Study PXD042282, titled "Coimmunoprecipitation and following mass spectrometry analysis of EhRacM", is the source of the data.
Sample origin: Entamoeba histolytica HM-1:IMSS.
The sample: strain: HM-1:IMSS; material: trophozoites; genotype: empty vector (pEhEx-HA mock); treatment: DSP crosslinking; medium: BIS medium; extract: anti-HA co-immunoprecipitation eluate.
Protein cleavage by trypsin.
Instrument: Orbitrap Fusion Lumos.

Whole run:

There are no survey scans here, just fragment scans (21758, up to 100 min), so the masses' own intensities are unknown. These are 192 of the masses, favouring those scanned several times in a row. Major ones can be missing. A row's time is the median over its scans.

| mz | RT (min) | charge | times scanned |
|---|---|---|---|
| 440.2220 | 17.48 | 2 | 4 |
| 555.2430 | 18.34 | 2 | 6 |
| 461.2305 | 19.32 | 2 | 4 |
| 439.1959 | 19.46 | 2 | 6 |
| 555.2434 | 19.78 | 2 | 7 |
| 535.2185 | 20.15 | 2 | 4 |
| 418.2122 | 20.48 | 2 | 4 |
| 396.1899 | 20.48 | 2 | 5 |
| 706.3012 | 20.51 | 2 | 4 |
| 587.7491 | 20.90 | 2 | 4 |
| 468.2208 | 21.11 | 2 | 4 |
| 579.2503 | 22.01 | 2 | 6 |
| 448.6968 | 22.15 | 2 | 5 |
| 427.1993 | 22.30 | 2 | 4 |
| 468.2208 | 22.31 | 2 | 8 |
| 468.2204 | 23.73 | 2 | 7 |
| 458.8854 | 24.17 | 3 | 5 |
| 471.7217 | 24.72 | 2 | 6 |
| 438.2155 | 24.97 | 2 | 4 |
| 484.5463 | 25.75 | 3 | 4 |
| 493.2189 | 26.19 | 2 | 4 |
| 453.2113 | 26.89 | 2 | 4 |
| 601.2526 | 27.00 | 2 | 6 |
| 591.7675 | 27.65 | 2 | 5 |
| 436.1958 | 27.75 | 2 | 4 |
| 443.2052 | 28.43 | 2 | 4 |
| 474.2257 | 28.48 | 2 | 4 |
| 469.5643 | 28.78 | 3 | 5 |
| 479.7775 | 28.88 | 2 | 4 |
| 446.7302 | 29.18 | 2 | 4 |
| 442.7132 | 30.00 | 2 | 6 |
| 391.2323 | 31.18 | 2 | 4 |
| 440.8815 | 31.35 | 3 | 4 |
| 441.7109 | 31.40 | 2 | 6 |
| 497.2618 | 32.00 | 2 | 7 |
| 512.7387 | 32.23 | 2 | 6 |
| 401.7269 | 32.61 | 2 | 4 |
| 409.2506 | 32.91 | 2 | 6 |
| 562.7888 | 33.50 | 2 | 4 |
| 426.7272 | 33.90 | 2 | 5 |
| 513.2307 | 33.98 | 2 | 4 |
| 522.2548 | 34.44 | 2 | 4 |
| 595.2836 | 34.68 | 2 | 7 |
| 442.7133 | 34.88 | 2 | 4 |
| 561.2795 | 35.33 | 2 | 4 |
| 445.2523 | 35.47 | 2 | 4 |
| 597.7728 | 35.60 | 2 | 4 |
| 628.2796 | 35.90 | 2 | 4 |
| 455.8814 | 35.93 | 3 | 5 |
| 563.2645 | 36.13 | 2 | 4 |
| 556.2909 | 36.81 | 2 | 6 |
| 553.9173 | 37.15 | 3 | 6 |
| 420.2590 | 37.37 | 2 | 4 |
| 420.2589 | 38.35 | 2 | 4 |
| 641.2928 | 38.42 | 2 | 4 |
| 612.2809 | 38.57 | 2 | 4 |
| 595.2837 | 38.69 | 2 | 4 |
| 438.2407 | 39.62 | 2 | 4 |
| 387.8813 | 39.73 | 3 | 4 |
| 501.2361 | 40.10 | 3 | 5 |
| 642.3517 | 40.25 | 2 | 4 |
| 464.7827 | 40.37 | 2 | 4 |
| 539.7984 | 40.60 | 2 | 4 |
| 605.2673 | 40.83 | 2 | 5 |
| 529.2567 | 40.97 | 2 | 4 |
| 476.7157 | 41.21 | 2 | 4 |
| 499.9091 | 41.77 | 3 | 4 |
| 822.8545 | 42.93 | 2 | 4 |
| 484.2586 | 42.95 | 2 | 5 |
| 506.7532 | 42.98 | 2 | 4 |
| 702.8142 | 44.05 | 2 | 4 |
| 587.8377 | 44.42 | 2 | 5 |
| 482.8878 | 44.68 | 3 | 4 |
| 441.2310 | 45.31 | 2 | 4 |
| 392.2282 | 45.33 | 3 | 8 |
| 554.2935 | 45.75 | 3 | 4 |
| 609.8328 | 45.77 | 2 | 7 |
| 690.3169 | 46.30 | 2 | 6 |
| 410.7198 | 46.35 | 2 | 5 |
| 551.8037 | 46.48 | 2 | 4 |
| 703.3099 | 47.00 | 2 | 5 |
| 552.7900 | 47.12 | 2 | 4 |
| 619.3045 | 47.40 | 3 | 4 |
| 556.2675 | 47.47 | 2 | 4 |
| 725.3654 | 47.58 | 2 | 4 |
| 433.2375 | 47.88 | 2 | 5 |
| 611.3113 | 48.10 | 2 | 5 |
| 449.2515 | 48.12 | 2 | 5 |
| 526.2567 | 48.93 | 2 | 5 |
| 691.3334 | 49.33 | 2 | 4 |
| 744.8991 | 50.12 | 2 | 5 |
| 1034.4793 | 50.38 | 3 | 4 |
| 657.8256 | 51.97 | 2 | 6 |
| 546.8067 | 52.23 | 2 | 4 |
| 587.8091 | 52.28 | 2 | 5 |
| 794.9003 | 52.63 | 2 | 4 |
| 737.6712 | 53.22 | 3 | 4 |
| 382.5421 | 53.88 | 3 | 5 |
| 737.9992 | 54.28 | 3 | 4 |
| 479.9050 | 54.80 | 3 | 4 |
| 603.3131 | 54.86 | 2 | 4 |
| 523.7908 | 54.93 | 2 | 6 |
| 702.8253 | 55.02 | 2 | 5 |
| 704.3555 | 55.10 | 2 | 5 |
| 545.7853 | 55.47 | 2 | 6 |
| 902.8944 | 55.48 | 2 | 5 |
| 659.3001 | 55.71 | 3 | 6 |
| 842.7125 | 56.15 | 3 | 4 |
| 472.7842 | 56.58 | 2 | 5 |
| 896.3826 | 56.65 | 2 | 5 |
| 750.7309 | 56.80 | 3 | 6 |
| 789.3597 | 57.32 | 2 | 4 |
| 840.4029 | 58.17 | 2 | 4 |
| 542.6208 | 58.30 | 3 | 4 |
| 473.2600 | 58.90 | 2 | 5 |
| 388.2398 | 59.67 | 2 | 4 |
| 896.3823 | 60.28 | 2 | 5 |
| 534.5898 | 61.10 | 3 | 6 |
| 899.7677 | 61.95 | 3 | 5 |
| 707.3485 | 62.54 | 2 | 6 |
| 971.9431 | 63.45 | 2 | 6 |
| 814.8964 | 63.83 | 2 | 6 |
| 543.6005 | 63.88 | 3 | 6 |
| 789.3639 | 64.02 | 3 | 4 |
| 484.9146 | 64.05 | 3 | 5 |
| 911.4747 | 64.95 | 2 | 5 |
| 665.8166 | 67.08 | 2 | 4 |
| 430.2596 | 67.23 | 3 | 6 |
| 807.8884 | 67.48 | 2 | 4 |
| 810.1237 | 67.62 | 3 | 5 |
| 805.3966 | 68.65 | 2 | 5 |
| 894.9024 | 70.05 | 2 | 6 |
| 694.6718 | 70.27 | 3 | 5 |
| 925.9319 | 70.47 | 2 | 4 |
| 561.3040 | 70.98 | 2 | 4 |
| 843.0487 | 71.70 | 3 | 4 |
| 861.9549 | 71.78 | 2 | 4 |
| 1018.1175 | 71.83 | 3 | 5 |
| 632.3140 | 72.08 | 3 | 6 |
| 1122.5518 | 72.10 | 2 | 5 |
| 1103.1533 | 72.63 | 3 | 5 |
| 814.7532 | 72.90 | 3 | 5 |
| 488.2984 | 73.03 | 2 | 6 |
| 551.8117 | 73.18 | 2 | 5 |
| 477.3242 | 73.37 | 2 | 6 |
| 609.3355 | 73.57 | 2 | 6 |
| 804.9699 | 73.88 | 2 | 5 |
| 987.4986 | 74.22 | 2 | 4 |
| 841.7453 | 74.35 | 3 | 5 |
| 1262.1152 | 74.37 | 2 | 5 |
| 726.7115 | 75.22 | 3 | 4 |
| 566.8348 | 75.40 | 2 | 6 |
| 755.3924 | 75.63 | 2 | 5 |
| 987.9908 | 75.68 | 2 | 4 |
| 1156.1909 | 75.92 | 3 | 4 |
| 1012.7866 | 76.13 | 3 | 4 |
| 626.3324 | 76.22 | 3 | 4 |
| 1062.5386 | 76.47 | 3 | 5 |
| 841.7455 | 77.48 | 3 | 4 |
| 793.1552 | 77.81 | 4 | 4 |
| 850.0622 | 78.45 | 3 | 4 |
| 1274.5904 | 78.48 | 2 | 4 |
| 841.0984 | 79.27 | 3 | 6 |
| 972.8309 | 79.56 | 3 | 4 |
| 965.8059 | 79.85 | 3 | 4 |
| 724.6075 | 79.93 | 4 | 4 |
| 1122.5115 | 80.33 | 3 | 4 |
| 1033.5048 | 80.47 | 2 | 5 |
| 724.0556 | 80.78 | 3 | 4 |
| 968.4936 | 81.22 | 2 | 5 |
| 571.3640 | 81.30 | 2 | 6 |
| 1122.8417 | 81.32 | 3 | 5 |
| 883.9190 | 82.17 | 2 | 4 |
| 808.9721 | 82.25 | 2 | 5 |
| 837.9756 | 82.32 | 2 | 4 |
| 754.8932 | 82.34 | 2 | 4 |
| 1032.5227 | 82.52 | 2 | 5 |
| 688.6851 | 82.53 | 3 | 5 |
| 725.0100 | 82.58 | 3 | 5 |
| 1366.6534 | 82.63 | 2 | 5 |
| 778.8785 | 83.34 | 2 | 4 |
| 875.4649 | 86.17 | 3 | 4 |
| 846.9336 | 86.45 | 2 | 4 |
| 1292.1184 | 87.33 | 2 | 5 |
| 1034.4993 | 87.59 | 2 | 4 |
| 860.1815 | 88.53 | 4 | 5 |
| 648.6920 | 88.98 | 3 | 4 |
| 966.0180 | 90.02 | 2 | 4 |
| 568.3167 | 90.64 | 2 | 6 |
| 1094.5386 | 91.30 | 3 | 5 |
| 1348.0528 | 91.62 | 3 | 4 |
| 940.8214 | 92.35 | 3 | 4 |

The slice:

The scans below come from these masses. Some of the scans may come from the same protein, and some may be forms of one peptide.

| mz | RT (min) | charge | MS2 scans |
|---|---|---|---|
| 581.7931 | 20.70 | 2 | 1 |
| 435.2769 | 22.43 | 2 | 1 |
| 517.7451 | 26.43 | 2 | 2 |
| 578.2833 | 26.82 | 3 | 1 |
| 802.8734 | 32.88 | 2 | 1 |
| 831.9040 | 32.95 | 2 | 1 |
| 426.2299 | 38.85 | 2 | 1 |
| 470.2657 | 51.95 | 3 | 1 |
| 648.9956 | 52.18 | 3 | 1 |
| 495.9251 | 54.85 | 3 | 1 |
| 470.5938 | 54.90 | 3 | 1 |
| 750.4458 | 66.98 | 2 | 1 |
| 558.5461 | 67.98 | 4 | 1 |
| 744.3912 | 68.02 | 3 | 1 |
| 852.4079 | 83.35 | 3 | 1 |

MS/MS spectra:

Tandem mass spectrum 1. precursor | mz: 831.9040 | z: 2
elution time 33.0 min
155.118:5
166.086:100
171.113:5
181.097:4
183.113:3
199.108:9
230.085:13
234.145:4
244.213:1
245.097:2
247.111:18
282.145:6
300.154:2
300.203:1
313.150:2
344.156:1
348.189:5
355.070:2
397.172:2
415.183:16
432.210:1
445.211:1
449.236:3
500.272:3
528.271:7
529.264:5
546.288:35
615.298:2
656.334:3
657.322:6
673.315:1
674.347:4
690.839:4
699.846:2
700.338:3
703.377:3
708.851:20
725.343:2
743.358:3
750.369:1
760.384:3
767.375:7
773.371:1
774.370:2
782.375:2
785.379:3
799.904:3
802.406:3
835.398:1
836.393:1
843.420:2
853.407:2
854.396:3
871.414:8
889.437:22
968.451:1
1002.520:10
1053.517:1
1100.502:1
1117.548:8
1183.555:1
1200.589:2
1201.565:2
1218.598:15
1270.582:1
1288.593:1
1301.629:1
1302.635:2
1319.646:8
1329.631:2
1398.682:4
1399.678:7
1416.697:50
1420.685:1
Top hit: VM[Oxidation]PTTDISQQPTNSK 0.99
From: MIT domain protein (EHI_093860, C4LYH7)
Assignments: y13 at 1416.697; y5 at 546.288; y8 at 889.437; y13 2+ at 708.851; b2 at 247.111; int PTTD at 415.183; y11 at 1218.598; y9 at 1002.520; int PT at 199.108; y10 at 1117.548; y12 at 1319.646; y13-NH3 at 1399.678; y6-NH3 at 657.322; int PTT-H2O at 282.145; int PT-CO at 171.113; y5-NH3 at 529.264; y3 at 348.189; y6 at 674.347; int PT-H2O at 181.097; y13-H2O at 1398.682; y2 at 234.145; y7 at 802.406; y6-H2O at 656.334; y7-NH3 at 785.379; y4 at 449.236; b2-CH4SO at 183.113; precursor-CH4SO 2+ at 799.904; y13-NH3 2+ at 700.338; int PTTDIS at 615.298; int M[Oxidation]P at 245.097; b7 at 774.370; y13-H2O 2+ at 699.846; y11-NH3 at 1201.565; y14 2+ at 782.375; int PTT at 300.154; y11-H2O at 1200.589; int PTN at 313.150; y14-H2O 2+ at 773.371; int SQQ at 344.156; b10-NH3 at 1100.502; b10-CH4SO at 1053.517; y14-CH4SO 2+ at 750.369; b4 at 445.211; y12-H2O at 1301.629; y4-NH3 at 432.210

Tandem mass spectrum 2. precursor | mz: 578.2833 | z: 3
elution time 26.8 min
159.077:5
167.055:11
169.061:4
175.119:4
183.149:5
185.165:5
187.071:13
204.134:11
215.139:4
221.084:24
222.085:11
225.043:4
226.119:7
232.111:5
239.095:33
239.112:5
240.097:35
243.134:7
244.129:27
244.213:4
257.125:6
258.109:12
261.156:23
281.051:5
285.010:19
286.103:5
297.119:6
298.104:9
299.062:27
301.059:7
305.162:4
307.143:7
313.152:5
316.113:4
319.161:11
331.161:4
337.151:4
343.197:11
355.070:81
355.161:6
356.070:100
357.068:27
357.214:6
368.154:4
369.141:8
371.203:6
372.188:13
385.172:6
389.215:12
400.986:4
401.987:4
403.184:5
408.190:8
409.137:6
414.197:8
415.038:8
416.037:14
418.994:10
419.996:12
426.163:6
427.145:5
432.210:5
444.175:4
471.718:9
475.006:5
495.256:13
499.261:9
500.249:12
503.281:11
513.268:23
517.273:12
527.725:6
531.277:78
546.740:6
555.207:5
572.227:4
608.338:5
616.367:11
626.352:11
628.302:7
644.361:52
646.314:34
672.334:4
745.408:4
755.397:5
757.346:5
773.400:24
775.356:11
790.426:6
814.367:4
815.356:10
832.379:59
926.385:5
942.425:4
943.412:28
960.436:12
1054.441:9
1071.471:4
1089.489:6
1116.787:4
Top hit: KDSTVIEQGEEQQNK 0.99
From: MIT domain protein (EHI_093860, C4LYH7)
Assignments: b5 at 531.277; y7 at 832.379; b6 at 644.361; int EQ-H2O at 240.097; y5 at 646.314; y8-NH3 at 943.412; b2 at 244.129; b7 at 773.400; b5-H2O at 513.268; y2 at 261.156; y3-NH3 at 372.188; int GE at 187.071; int EQ at 258.109; y4 at 517.273; y3 at 389.215; y8 at 960.436; y4-NH3 at 500.249; a6 at 616.367; a5 at 503.281; b6-H2O at 626.352; y6 at 775.356; y7-NH3 at 815.356; y4-H2O at 499.261; y8-H2O 2+ at 471.718; int GEE-H2O at 298.104; b4-H2O at 414.197; int IE at 243.134; b2-H2O at 226.119; y5-H2O at 628.302; y3-H2O at 371.203; y9 at 1089.489; int QQ at 257.125; int GE-CO at 159.077; b4 at 432.210; b7-H2O at 755.397; int DSTV at 403.184; y6-H2O at 757.346; b3-H2O at 313.152; b3 at 331.161; y9-H2O at 1071.471; y7-H2O at 814.367; int EQGE at 444.175; y8-H2O at 942.425; int IE-CO at 215.139; a7 at 745.408; int GE-H2O at 169.061; int GEE at 316.113

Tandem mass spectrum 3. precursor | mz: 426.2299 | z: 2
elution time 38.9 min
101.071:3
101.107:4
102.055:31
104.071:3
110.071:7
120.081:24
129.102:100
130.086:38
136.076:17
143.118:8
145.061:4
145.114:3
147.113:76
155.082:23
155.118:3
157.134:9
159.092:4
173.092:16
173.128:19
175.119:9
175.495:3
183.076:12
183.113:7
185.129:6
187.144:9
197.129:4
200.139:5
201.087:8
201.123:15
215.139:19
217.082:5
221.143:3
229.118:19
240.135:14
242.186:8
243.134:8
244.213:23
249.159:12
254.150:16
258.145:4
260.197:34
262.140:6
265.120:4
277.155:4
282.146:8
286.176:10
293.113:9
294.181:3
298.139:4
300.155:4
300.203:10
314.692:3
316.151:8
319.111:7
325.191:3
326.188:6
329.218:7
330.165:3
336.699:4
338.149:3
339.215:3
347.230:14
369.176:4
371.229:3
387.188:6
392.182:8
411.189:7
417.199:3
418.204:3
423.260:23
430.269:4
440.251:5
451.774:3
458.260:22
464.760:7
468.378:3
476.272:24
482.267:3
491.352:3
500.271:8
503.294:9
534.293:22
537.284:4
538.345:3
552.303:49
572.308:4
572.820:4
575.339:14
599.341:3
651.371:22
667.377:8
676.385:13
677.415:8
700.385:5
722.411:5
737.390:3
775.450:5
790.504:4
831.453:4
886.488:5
Top hit: EAVEYLK 0.99
From: MIT domain protein (EHI_093860, C4LYH7)
Assignments: y1-H2O at 129.102; y1 at 147.113; y4 at 552.303; y1-NH3 at 130.086; y2 at 260.197; a1 at 102.055; y3 at 423.260; y4-H2O at 534.293; y5 at 651.371; imm Y at 136.076; a2 at 173.092; b2-H2O at 183.076; b2 at 201.087; y2-H2O at 242.186; int VEY at 392.182; b3-H2O at 282.146; b4-H2O at 411.189; y5 2+ at 326.188; y6 at 722.411; imm K at 101.107; b3 at 300.155
Probably co-isolated: LEKEVTVESIK (3+), giving b2 at 243.134; y3 at 347.230; b3 at 371.229; y4 at 476.272; b4 at 500.271; y5 at 575.339; b5 at 599.341; y6 at 676.385; b6 at 700.385; y7 at 775.450

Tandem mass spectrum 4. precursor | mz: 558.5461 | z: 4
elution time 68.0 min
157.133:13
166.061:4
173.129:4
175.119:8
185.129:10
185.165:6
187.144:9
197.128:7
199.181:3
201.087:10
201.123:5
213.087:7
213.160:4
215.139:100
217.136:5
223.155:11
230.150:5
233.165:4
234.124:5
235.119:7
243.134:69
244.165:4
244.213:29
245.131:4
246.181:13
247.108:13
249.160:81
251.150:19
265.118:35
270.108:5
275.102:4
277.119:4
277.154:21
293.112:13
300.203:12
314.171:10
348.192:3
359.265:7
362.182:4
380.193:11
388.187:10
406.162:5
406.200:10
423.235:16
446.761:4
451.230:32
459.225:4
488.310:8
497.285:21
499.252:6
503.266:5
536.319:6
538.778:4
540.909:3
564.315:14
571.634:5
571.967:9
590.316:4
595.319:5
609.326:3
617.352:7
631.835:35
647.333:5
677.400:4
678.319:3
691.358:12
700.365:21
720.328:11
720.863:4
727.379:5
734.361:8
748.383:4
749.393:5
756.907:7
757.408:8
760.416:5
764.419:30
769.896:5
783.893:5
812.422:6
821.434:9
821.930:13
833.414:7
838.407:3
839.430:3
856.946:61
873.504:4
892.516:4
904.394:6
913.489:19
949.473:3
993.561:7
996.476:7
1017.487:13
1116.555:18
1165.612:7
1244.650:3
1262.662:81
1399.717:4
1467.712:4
Top hit: IEYLAELHPGDTKFEELVK 0.99
From: MIT domain protein (EHI_093860, C4LYH7)
Assignments: a2 at 215.139; int YL-CO at 249.160; y11 at 1262.662; b2 at 243.134; y15 2+ at 856.946; int EY-CO at 265.118; y11 2+ at 631.835; int AELH at 451.230; y6 at 764.419; y12 2+ at 700.365; int YL at 277.154; y8 2+ at 497.285; int LH at 251.150; y16 2+ at 913.489; y14 2+ isotope at 821.930; int LA-CO at 157.133; y2 at 246.181; int EY at 293.112; y12-H2O 2+ at 691.358; int ELH at 380.193; int LH-CO at 223.155; int LAE at 314.171; b3-H2O at 388.187; int LA at 185.129; int AE at 201.087; b3 at 406.200; y14 2+ at 821.434; y15 3+ isotope at 571.967; y13 2+ isotope at 757.408; y4 at 488.310; y5 at 617.352; y10 at 1165.612; y3 at 359.265; y8 at 993.561; y13 2+ at 756.907; int HP at 235.119; int LV-CO at 185.165; y14-H2O 2+ at 812.422; int PGDTK at 499.252; int TK at 230.150; int FEE at 406.162; y15 3+ at 571.634; int PGD at 270.108; int EY-H2O at 275.102; y12 at 1399.717; int FE at 277.119; y7 2+ at 446.761; b5 at 590.316; int LV at 213.160; int ELH-H2O at 362.182; y7 at 892.516; y16 3+ at 609.326; y11-H2O at 1244.650; int YLA at 348.192

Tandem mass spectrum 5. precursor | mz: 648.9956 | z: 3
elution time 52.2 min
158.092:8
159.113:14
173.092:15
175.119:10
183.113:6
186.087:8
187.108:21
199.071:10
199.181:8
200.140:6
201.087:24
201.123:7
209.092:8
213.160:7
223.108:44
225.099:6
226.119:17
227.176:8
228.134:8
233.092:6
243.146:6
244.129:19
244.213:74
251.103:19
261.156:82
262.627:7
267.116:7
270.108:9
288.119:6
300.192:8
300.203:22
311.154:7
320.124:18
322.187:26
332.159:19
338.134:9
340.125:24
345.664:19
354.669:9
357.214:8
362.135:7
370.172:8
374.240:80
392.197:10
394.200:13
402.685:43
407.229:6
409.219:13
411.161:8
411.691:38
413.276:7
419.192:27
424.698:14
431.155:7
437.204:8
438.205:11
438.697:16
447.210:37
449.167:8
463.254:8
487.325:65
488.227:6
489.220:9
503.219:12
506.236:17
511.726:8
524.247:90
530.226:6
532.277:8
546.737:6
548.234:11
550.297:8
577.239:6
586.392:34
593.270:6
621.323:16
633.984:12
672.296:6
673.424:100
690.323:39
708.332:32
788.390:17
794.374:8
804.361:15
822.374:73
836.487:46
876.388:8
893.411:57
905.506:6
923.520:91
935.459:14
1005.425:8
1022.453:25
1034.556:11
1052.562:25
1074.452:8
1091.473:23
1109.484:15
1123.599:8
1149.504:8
Top hit: LAHSDPSNAESYSVILNK 0.99
From: MIT domain protein (EHI_093860, C4LYH7)
Assignments: y6 at 673.424; y8 at 923.520; b5 at 524.247; y2 at 261.156; y3 at 374.240; b8 at 822.374; y4 at 487.325; b9 at 893.411; y7 at 836.487; int SY-CO at 223.108; b8-H2O 2+ at 402.685; b7-H2O at 690.323; b8 2+ at 411.691; b9 2+ at 447.210; y5 at 586.392; b7 at 708.332; b3 at 322.187; b10 at 1022.453; y9 at 1052.562; int AE at 201.087; int HSD at 340.125; b11-H2O at 1091.473; int SV at 187.108; y2-NH3 at 244.129; b7-H2O 2+ at 345.664; int SY at 251.103; int SYS-H2O at 320.124; b5-H2O at 506.236; b9-NH3 2+ at 438.697; b8-H2O at 804.361; b11 at 1109.484; int AE-CO at 173.092; int SV-CO at 159.113; b4 at 409.219; b10-NH3 2+ at 503.219; b9-H2O 2+ at 438.205; y9-H2O at 1034.556; int SYS at 338.134; b7 2+ at 354.669; int AES-H2O at 270.108; int NA at 186.087; a8 at 794.374; int LN at 228.134; y10 at 1123.599; y3-NH3 at 357.214; int PSNA at 370.172; int SYSV at 437.204; b9-NH3 at 876.388; int AHSD at 411.161; b10 2+ at 511.726; int NA-CO at 158.092; int SVI at 300.192; b10-NH3 at 1005.425; int YSVI at 463.254; int IL at 227.176; int IL-CO at 199.181; int SVIL at 413.276; int VI at 213.160; b5 2+ at 262.627; b6 2+ at 311.154; int LN-CO at 200.140; y2-H2O at 243.146; y8-H2O at 905.506; int AES at 288.119; b11-NH3 2+ at 546.737; int SY-H2O at 233.092; int HS at 225.099

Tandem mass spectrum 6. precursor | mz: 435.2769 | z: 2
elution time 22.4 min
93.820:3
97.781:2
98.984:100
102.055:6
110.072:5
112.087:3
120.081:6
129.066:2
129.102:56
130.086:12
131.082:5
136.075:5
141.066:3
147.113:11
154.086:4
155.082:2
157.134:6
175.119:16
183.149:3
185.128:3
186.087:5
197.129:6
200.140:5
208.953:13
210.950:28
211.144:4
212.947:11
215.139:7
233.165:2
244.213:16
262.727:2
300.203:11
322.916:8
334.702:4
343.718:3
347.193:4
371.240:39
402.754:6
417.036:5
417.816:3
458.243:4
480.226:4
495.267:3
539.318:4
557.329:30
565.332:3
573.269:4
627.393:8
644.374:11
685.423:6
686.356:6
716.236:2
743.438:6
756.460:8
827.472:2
Top hit: LAKPLAEK 0.85
From: MIT domain protein (EHI_093860, C4LYH7)
Assignments: y1-H2O at 129.102; y5 at 557.329; y1-NH3 at 130.086; y1 at 147.113; y7 at 756.460; imm E at 102.055; b4-NH3 2+ at 197.129; a2 at 157.134; y6 at 685.423; y3 at 347.193; y6-NH3 2+ at 334.702; y5-H2O at 539.318; b2 at 185.128

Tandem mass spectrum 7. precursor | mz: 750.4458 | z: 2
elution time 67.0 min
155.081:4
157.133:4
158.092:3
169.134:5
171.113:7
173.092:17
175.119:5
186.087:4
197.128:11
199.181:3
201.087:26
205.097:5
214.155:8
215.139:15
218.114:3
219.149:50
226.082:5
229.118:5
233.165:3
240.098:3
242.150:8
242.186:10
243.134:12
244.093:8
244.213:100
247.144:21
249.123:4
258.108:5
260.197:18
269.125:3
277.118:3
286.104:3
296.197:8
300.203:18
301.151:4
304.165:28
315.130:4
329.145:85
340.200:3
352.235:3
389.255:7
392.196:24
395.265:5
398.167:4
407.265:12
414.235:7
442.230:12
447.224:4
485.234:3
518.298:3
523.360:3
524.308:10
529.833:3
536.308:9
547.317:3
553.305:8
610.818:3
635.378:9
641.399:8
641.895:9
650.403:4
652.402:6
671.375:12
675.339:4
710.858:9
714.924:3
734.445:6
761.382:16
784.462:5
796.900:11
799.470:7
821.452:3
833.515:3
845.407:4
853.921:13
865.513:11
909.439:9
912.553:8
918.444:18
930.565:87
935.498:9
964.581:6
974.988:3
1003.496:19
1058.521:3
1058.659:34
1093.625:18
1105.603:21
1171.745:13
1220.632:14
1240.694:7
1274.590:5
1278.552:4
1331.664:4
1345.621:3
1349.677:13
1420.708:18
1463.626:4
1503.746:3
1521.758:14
Top hit: AEQIKPVVVEFLK 0.99
From: MIT domain protein (EHI_093860, C4LYH7)
Assignments: y8 at 930.565; b3 at 329.145; y9 at 1058.659; b2 at 201.087; y2 at 260.197; b10 at 1093.625; a2 at 173.092; y10 at 1171.745; int PVVVEF at 671.375; b4 at 442.230; y3 at 407.265; b8 at 865.513; y2-H2O at 242.186; int PVVVE at 524.308; y4 at 536.308; y11-NH3 2+ at 641.895; y5 at 635.378; int PVV at 296.197; y8-H2O at 912.553; y11-H2O 2+ at 641.399; a4 at 414.235; b11 at 1240.694; y3-H2O at 389.255; y6 at 734.445; b9 at 964.581; int PVVV at 395.265; a3 at 301.151; y11 2+ at 650.403; y7 at 833.515; y9 2+ at 529.833; y12 2+ at 714.924; b10 2+ at 547.317; y4-H2O at 518.298

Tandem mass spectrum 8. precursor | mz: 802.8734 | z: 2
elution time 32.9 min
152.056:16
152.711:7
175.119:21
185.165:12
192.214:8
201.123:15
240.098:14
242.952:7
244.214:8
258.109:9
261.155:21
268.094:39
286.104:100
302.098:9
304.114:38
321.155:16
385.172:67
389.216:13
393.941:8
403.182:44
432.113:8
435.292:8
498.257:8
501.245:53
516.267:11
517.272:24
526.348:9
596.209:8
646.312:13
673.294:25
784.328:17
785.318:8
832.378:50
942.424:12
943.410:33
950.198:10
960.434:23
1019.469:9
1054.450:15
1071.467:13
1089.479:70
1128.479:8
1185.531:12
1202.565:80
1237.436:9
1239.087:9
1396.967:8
Relative to scan 2, this peptide measures about 128.10 Da lighter. The peaks in common include that scan's y2, y3, y4, y5, y7, y8 and y9. Shifted by that mass: scan 2's b4 to 304.114 (b3 here), b5 to 403.182 (b4 here), b6 to 516.267 (b5 here).
Top hit: DSTVIEQGEEQQNK 0.99
From: MIT domain protein (EHI_093860, C4LYH7)
Assignments: b3-H2O at 286.104; y10 at 1202.565; y9 at 1089.479; b4-H2O at 385.172; y7 at 832.378; b4 at 403.182; b3 at 304.114; y8-NH3 at 943.410; y4 at 517.272; y8 at 960.434; y2 at 261.155; int TV at 201.123; int EQ-H2O at 240.098; y5 at 646.312; y3 at 389.216; y10-NH3 at 1185.531; b5 at 516.267; int EQ at 258.109; b5-H2O at 498.257

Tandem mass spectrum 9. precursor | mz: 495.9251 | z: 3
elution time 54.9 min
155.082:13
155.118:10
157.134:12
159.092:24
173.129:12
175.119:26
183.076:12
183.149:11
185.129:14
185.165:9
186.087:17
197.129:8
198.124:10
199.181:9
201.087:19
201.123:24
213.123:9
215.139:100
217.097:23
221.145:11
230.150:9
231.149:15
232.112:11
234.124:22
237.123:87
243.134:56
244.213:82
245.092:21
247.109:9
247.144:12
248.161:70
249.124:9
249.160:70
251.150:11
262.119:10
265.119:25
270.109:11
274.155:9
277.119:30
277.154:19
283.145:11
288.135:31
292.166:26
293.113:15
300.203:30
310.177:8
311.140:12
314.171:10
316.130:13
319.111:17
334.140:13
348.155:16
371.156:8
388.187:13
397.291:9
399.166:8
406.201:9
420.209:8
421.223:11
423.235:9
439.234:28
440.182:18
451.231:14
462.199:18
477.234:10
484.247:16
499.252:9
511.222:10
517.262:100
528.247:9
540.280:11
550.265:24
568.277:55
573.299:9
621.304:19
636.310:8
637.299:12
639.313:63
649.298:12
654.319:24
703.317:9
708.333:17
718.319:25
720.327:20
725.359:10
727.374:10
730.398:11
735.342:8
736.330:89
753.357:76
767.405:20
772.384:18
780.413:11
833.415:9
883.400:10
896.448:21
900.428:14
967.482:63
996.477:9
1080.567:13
Compared with scan 4, this peptide measures about 745.40 Da lighter. Recurring here: scan 4's b2 and b3. Shifted by that mass, divided by the ion's charge: that scan's y8 to 248.161 (y2 here), y10 to 420.209 (y4 here), y11 to 517.262 (y5 here), y12 to 654.319 (y6 here), y15 2+ to 484.247 (y9 2+ here).
Top hit: IEYLAELHPGDTK 0.99
From: MIT domain protein (EHI_093860, C4LYH7)
Assignments: a2 at 215.139; y5 at 517.262; y2 at 248.161; y9 at 967.482; b2 at 243.134; y6 at 654.319; y8 at 896.448; y7 at 767.405; y9 2+ at 484.247; int AELH at 451.231; b3-H2O at 388.187; y10 at 1080.567; y6-NH3 at 637.299; int PGD at 270.109; int LAE at 314.171; int EYLA at 477.234; b3 at 406.201; y2-H2O at 230.150; y5-H2O at 499.252; y6-H2O at 636.310; y4 at 420.209; int PGDT at 371.156
Probably co-isolated: KYFEANFA (2+), giving y2 at 237.123; b2 at 292.166; b3 at 439.234; b4 at 568.277; b5 at 639.313; b6 at 753.357; b7 at 900.428

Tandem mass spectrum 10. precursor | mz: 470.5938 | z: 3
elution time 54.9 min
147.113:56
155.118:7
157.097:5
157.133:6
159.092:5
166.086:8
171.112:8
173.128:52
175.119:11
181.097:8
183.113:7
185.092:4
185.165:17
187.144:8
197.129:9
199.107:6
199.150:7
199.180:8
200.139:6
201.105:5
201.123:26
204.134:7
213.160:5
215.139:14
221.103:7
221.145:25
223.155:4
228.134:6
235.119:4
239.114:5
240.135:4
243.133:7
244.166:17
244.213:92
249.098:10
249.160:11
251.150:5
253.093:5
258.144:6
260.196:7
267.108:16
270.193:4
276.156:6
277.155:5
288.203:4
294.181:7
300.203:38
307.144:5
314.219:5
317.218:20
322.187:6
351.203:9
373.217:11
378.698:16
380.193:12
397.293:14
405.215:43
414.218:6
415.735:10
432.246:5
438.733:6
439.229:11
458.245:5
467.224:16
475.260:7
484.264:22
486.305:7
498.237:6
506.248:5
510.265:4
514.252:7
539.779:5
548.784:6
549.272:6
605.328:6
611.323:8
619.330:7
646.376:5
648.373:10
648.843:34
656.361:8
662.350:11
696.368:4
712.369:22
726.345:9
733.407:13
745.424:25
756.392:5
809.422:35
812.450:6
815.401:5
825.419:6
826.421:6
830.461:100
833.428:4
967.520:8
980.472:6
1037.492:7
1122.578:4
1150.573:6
Top hit: LSLEHPSTLN[Deamidated]GLK 0.99
From: MIT domain protein (EHI_093860, C4LYH7)
Assignments: y8 at 830.461; y1 at 147.113; a2 at 173.128; y12 2+ at 648.843; b2 at 201.123; y9 2+ at 484.264; y3 at 317.218; int SLEH at 467.224; y7 at 733.407; int LEH at 380.193; y8 2+ at 415.735; y9 at 967.520; y9-H2O 2+ at 475.260; b2-H2O at 183.113; y2 at 260.196; int PSTLN[Deamidated] at 514.252; y8-H2O at 812.450; y11 2+ at 605.328; y10 2+ at 548.784; b11 at 1150.573; y6 at 646.376; y10-H2O 2+ at 539.779; y4 at 432.246; a11 at 1122.578

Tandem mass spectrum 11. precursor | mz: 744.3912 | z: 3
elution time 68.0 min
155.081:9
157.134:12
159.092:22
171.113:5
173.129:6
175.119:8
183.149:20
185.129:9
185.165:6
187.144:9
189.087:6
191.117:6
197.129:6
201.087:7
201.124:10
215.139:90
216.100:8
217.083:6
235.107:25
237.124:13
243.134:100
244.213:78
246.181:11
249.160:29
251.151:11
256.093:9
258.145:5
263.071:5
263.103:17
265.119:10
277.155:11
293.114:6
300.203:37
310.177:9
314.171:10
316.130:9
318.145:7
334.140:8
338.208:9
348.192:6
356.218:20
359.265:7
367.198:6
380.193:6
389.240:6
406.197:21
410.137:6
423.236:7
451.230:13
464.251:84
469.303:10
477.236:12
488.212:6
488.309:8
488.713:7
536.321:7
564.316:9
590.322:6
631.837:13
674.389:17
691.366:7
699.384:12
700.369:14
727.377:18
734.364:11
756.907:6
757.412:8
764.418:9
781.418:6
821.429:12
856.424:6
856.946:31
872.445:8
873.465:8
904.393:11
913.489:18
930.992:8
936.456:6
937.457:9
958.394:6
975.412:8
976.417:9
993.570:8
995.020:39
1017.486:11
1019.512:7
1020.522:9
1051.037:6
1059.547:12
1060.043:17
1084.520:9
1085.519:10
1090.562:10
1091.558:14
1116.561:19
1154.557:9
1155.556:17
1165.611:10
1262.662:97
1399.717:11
The same neutral mass as scan 4, in a different charge state and at about the same time. The peaks in common include that scan's y11, y11 2+, y12, y12 2+, y13 2+, y14 2+, y15 2+ and y16 2+.
Top hit: IEYLAELHPGDTKFEELVK 0.99
From: MIT domain protein (EHI_093860, C4LYH7)
Assignments: b2 at 243.134; y11 at 1262.662; a2 at 215.139; y17 2+ at 995.020; y15 2+ at 856.946; b3 at 406.197; y16 2+ at 913.489; y18 2+ isotope at 1060.043; y9-NH3 at 1091.558; y12 2+ at 700.369; y11 2+ at 631.837; int AELH at 451.230; int EYLA at 477.236; y14 2+ at 821.429; y18 2+ at 1059.547; y2 at 246.181; y12 at 1399.717; int LAE at 314.171; y10 at 1165.611; y6 at 764.418; y13 2+ isotope at 757.412; y4 at 488.309; y8 at 993.570; y3 at 359.265; y12-H2O 2+ at 691.366; y18-NH3 2+ at 1051.037; y13 2+ at 756.907; int YLA at 348.192; int ELH at 380.193; b5 at 590.322
Probably co-isolated: WENSSSVNAVAFDM[Oxidation]PIPGYK (3+), giving y2 at 310.177; b2 at 316.130; y3 at 367.198; y4 at 464.251; y6 at 674.389; y8 at 936.456; b9 at 975.412; y10 at 1154.557

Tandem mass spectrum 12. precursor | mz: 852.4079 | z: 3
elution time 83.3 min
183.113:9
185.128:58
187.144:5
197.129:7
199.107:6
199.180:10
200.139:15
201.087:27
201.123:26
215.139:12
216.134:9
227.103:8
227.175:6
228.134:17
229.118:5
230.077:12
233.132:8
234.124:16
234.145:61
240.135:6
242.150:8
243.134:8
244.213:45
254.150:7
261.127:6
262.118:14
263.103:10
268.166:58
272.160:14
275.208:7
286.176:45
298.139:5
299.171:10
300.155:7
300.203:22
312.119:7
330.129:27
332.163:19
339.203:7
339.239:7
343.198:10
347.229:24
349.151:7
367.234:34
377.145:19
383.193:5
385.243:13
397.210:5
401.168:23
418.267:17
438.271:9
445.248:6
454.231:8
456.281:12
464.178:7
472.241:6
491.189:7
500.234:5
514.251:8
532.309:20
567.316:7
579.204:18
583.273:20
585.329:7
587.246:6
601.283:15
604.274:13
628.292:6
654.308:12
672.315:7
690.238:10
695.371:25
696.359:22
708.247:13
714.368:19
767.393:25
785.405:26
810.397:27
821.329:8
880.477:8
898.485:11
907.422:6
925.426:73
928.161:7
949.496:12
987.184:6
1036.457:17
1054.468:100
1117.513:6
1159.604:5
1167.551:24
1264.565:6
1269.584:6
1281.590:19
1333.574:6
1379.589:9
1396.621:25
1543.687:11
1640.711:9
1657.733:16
Top hit: AITVAEEAINFDNLEDDYNAISK 0.99
From: MIT domain protein (EHI_093860, C4LYH7)
Assignments: y9 at 1054.468; y8 at 925.426; y2 at 234.145; b2 at 185.128; b3-H2O at 268.166; b3 at 286.176; b4-H2O at 367.234; y7 at 810.397; int AEE at 330.129; int AE at 201.087; y4-NH3 2+ at 201.123; b8 at 785.405; y12 at 1396.621; b8-H2O at 767.393; y6 at 695.371; y3 at 347.229; y10 at 1167.551; int AEEA at 401.168; b7-H2O at 696.359; y5 at 532.309; y11 at 1281.590; int NFD at 377.145; b7 at 714.368; int IN at 228.134; y9-H2O at 1036.457; y4 at 418.267; y14 at 1657.733; int NF-CO at 234.124; int IN-CO at 200.139; int TVA at 272.160; int NF at 262.118; b4 at 385.243; int IT at 215.139; b5 at 456.281; int DN at 230.077; y13 at 1543.687; b9 at 898.485; int AIN at 299.171; int FD at 263.103; b5-H2O at 438.271; y14-NH3 at 1640.711; y12-NH3 at 1379.589; y2-H2O at 216.134; b9-H2O at 880.477; int LE at 243.134; b6 at 585.329; int NFDN at 491.189; int VAE at 300.155; int DYNA at 464.178; int YNA at 349.151; int AEE-H2O at 312.119; int TVA-H2O at 254.150; b6-H2O at 567.316; int IT-H2O at 197.129; y11-NH3 at 1264.565; y8-H2O at 907.422; b11 at 1159.604; int IT-CO at 187.144

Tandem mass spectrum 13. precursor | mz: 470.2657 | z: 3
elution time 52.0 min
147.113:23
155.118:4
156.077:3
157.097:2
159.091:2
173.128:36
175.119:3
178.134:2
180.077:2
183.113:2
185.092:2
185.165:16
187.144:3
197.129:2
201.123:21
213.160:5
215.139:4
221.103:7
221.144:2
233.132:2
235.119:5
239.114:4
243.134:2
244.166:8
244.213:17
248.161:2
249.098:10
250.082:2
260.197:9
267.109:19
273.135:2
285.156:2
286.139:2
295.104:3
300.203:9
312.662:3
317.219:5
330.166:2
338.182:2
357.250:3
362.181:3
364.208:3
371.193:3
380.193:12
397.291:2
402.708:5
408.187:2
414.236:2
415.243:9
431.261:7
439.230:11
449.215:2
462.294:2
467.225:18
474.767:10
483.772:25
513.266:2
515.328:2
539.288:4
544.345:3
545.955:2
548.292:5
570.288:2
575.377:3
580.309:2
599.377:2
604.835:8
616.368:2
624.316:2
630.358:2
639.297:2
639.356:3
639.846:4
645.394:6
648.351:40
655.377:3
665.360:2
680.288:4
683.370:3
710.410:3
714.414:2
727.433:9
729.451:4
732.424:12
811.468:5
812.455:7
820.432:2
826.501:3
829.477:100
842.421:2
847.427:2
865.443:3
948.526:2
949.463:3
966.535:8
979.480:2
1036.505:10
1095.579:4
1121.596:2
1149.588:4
Relative to scan 10, the neutral mass is about 0.98 Da lighter. Shared peaks include that scan's b2, y1, y2 and y3. Moved by the same mass: scan 10's b11 to 1149.588, y4 to 431.261, y6 to 645.394, y7 to 732.424, y8 to 829.477.
Top hit: LSLEHPSTLNGLK 0.99
From: MIT domain protein (EHI_093860, C4LYH7)
Assignments: y8 at 829.477; y12 2+ at 648.351; a2 at 173.128; y9 2+ at 483.772; y1 at 147.113; b2 at 201.123; int EH at 267.109; int SLEH at 467.225; y7 at 732.424; int LEH at 380.193; y9-H2O 2+ at 474.767; int EH-H2O at 249.098; y8 2+ at 415.243; y2 at 260.197; y11 2+ at 604.835; y9 at 966.535; y8-NH3 at 812.455; y4 at 431.261; y6 at 645.394; y3 at 317.219; int HP at 235.119; y10 2+ at 548.292; y8-H2O at 811.468; y10-H2O 2+ at 539.288; int EH-CO at 239.114; y10 at 1095.579; b11 at 1149.588; int TL at 215.139; y5 at 544.345; b8 at 865.443; int LEH-H2O at 362.181; int TL-CO at 187.144; int LE at 243.134; int TL-H2O at 197.129; b5 at 580.309; y9-H2O at 948.526; b2-H2O at 183.113; int PS at 185.092; b8-H2O at 847.427; int PSTLNG at 570.288; int SLE at 330.166; y4-NH3 at 414.236; int LNG at 285.156; a11 at 1121.596; int PSTLN at 513.266; y7-H2O at 714.414; int PS-CO at 157.097; int PST at 286.139

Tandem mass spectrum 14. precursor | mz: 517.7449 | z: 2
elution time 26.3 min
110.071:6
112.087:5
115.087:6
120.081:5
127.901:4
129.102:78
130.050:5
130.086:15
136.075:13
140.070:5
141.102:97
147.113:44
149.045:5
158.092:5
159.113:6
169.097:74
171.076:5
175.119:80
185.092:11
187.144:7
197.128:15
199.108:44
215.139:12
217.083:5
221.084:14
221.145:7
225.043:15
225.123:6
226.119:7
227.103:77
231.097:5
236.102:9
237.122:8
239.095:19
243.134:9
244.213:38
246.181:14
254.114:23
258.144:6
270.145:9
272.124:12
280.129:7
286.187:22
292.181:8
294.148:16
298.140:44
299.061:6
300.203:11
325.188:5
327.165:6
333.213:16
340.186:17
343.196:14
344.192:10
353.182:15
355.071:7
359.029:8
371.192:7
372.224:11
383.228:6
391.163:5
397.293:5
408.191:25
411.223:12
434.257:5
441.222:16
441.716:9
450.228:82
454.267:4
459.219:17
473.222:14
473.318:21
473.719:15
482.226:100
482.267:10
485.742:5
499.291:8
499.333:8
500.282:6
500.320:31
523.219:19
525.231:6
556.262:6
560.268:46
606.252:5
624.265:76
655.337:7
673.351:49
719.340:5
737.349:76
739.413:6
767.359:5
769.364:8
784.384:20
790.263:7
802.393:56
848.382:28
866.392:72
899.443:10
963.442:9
Top hit: APELTDNM[Oxidation]K 0.99
From: MIT domain protein (EHI_093860, C4LYH7)
Assignments: y8 2+ at 482.226; a2 at 141.102; y8-CH4SO 2+ at 450.228; y1-H2O at 129.102; y6 at 737.349; y5 at 624.265; b2 at 169.097; y7 at 866.392; y7-CH4SO at 802.393; y6-CH4SO at 673.351; y5-CH4SO at 560.268; b3 at 298.140; y1 at 147.113; y7-H2O at 848.382; y3 at 408.191; y4 at 523.219; y4-CH4SO at 459.219; int PEL at 340.186; y2 at 294.148; y1-NH3 at 130.086; y8-H2O 2+ isotope at 473.719; y8-H2O 2+ at 473.222; b4 at 411.223; y3-CH4SO at 344.192; y8-CH4SO at 899.443; y8 at 963.442; a3 at 270.145; b3-H2O at 280.129; int PELTD at 556.262; a4 at 383.228; y3-NH3 at 391.163; y6-H2O at 719.340; precursor-CH4SO 2+ at 485.742; y5-H2O at 606.252

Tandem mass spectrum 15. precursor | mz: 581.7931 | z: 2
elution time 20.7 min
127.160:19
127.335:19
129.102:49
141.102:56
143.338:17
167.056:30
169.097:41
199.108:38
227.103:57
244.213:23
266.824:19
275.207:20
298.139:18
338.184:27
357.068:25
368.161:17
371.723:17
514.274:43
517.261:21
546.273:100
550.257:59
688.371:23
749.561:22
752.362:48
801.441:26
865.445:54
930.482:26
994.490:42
Against scan 14, this peptide measures about 128.10 Da heavier. Recurring here: that scan's b2 and b3. Moved by the same mass, divided by the ion's charge: scan 14's y1 to 275.207 (y2 here), y5 to 752.362 (y6 here), y6 to 865.445 (y7 here), y7 to 994.490 (y8 here), y8 2+ to 546.273 (y9 2+ here).
Top hit: APELTDNM[Oxidation]KK 0.99
From: MIT domain protein (EHI_093860, C4LYH7)
Assignments: y9 2+ at 546.273; a2 at 141.102; y7 at 865.445; y1-H2O at 129.102; y6 at 752.362; y9-CH4SO 2+ at 514.274; y8 at 994.490; b2 at 169.097; y7-CH4SO at 801.441; y2 at 275.207; b3 at 298.139

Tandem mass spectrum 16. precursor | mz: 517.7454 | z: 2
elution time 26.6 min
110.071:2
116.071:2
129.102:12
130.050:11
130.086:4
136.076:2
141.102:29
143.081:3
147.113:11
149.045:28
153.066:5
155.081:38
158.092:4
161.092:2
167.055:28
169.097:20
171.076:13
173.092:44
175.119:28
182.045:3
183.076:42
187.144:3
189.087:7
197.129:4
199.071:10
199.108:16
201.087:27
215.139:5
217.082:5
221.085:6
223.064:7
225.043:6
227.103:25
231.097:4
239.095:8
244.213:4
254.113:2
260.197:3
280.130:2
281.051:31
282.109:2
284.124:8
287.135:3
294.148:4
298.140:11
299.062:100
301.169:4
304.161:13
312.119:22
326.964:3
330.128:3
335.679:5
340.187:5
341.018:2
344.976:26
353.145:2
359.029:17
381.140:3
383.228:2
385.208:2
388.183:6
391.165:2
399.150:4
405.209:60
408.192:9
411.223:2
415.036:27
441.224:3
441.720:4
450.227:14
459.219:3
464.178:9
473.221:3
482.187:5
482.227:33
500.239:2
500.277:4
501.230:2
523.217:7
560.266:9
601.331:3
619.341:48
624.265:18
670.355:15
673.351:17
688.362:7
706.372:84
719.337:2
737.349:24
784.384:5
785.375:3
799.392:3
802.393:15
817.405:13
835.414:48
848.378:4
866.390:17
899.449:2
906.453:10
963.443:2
The same precursor as scan 14 and at about the same time. The peaks in common include that scan's y2, y3, y4, y5, y6, y7, y8 and y8 2+.
Top hit: APELTDNM[Oxidation]K 0.99
From: MIT domain protein (EHI_093860, C4LYH7)
Assignments: y8 2+ at 482.227; a2 at 141.102; y6 at 737.349; b2 at 169.097; y5 at 624.265; y6-CH4SO at 673.351; y7 at 866.390; y7-CH4SO at 802.393; y8-CH4SO 2+ at 450.227; y1-H2O at 129.102; b3 at 298.140; y1 at 147.113; y5-CH4SO at 560.266; y3 at 408.192; y4 at 523.217; y1-NH3 at 130.086; y7-H2O at 848.378; y2 at 294.148; y8-H2O 2+ at 473.221; y4-CH4SO at 459.219; a4 at 383.228; y8 at 963.443; y8-CH4SO at 899.449; b3-H2O at 280.130; y6-H2O at 719.337; y3-NH3 at 391.165; b4 at 411.223

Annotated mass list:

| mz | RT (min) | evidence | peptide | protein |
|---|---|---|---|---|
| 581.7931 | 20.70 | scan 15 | APELTDNM[Oxidation]KK | MIT domain protein (C4LYH7) |
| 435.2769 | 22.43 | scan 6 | LAKPLAEK | MIT domain protein (C4LYH7) |
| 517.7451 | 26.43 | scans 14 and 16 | APELTDNM[Oxidation]K | MIT domain protein (C4LYH7) |
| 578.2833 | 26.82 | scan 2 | KDSTVIEQGEEQQNK | MIT domain protein (C4LYH7) |
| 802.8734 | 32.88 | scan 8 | DSTVIEQGEEQQNK | MIT domain protein (C4LYH7) |
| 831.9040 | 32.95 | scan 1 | VM[Oxidation]PTTDISQQPTNSK | MIT domain protein (C4LYH7) |
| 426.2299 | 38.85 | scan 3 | EAVEYLK | MIT domain protein (C4LYH7) |
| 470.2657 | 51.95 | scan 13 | LSLEHPSTLNGLK | MIT domain protein (C4LYH7) |
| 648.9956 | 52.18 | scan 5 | LAHSDPSNAESYSVILNK | MIT domain protein (C4LYH7) |
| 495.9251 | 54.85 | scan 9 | IEYLAELHPGDTK | MIT domain protein (C4LYH7) |
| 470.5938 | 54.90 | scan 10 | LSLEHPSTLN[Deamidated]GLK | MIT domain protein (C4LYH7) |
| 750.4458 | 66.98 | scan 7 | AEQIKPVVVEFLK | MIT domain protein (C4LYH7) |
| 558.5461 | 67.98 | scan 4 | IEYLAELHPGDTKFEELVK | MIT domain protein (C4LYH7) |
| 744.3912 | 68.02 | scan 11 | IEYLAELHPGDTKFEELVK | MIT domain protein (C4LYH7) |
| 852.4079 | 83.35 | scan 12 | AITVAEEAINFDNLEDDYNAISK | MIT domain protein (C4LYH7) |

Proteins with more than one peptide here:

- Scans 1, 2, 3, 4, 5, 6, 7, 8, 9, 10, 11, 12, 13, 14, 15 and 16: 13 peptides of MIT domain protein (EHI_093860, C4LYH7). These scans cover residues 6-28, 31-55, 63-81, 194-208, 218-232, 356-368, 372-379, 409-418 and 431-443 of its 671 residues.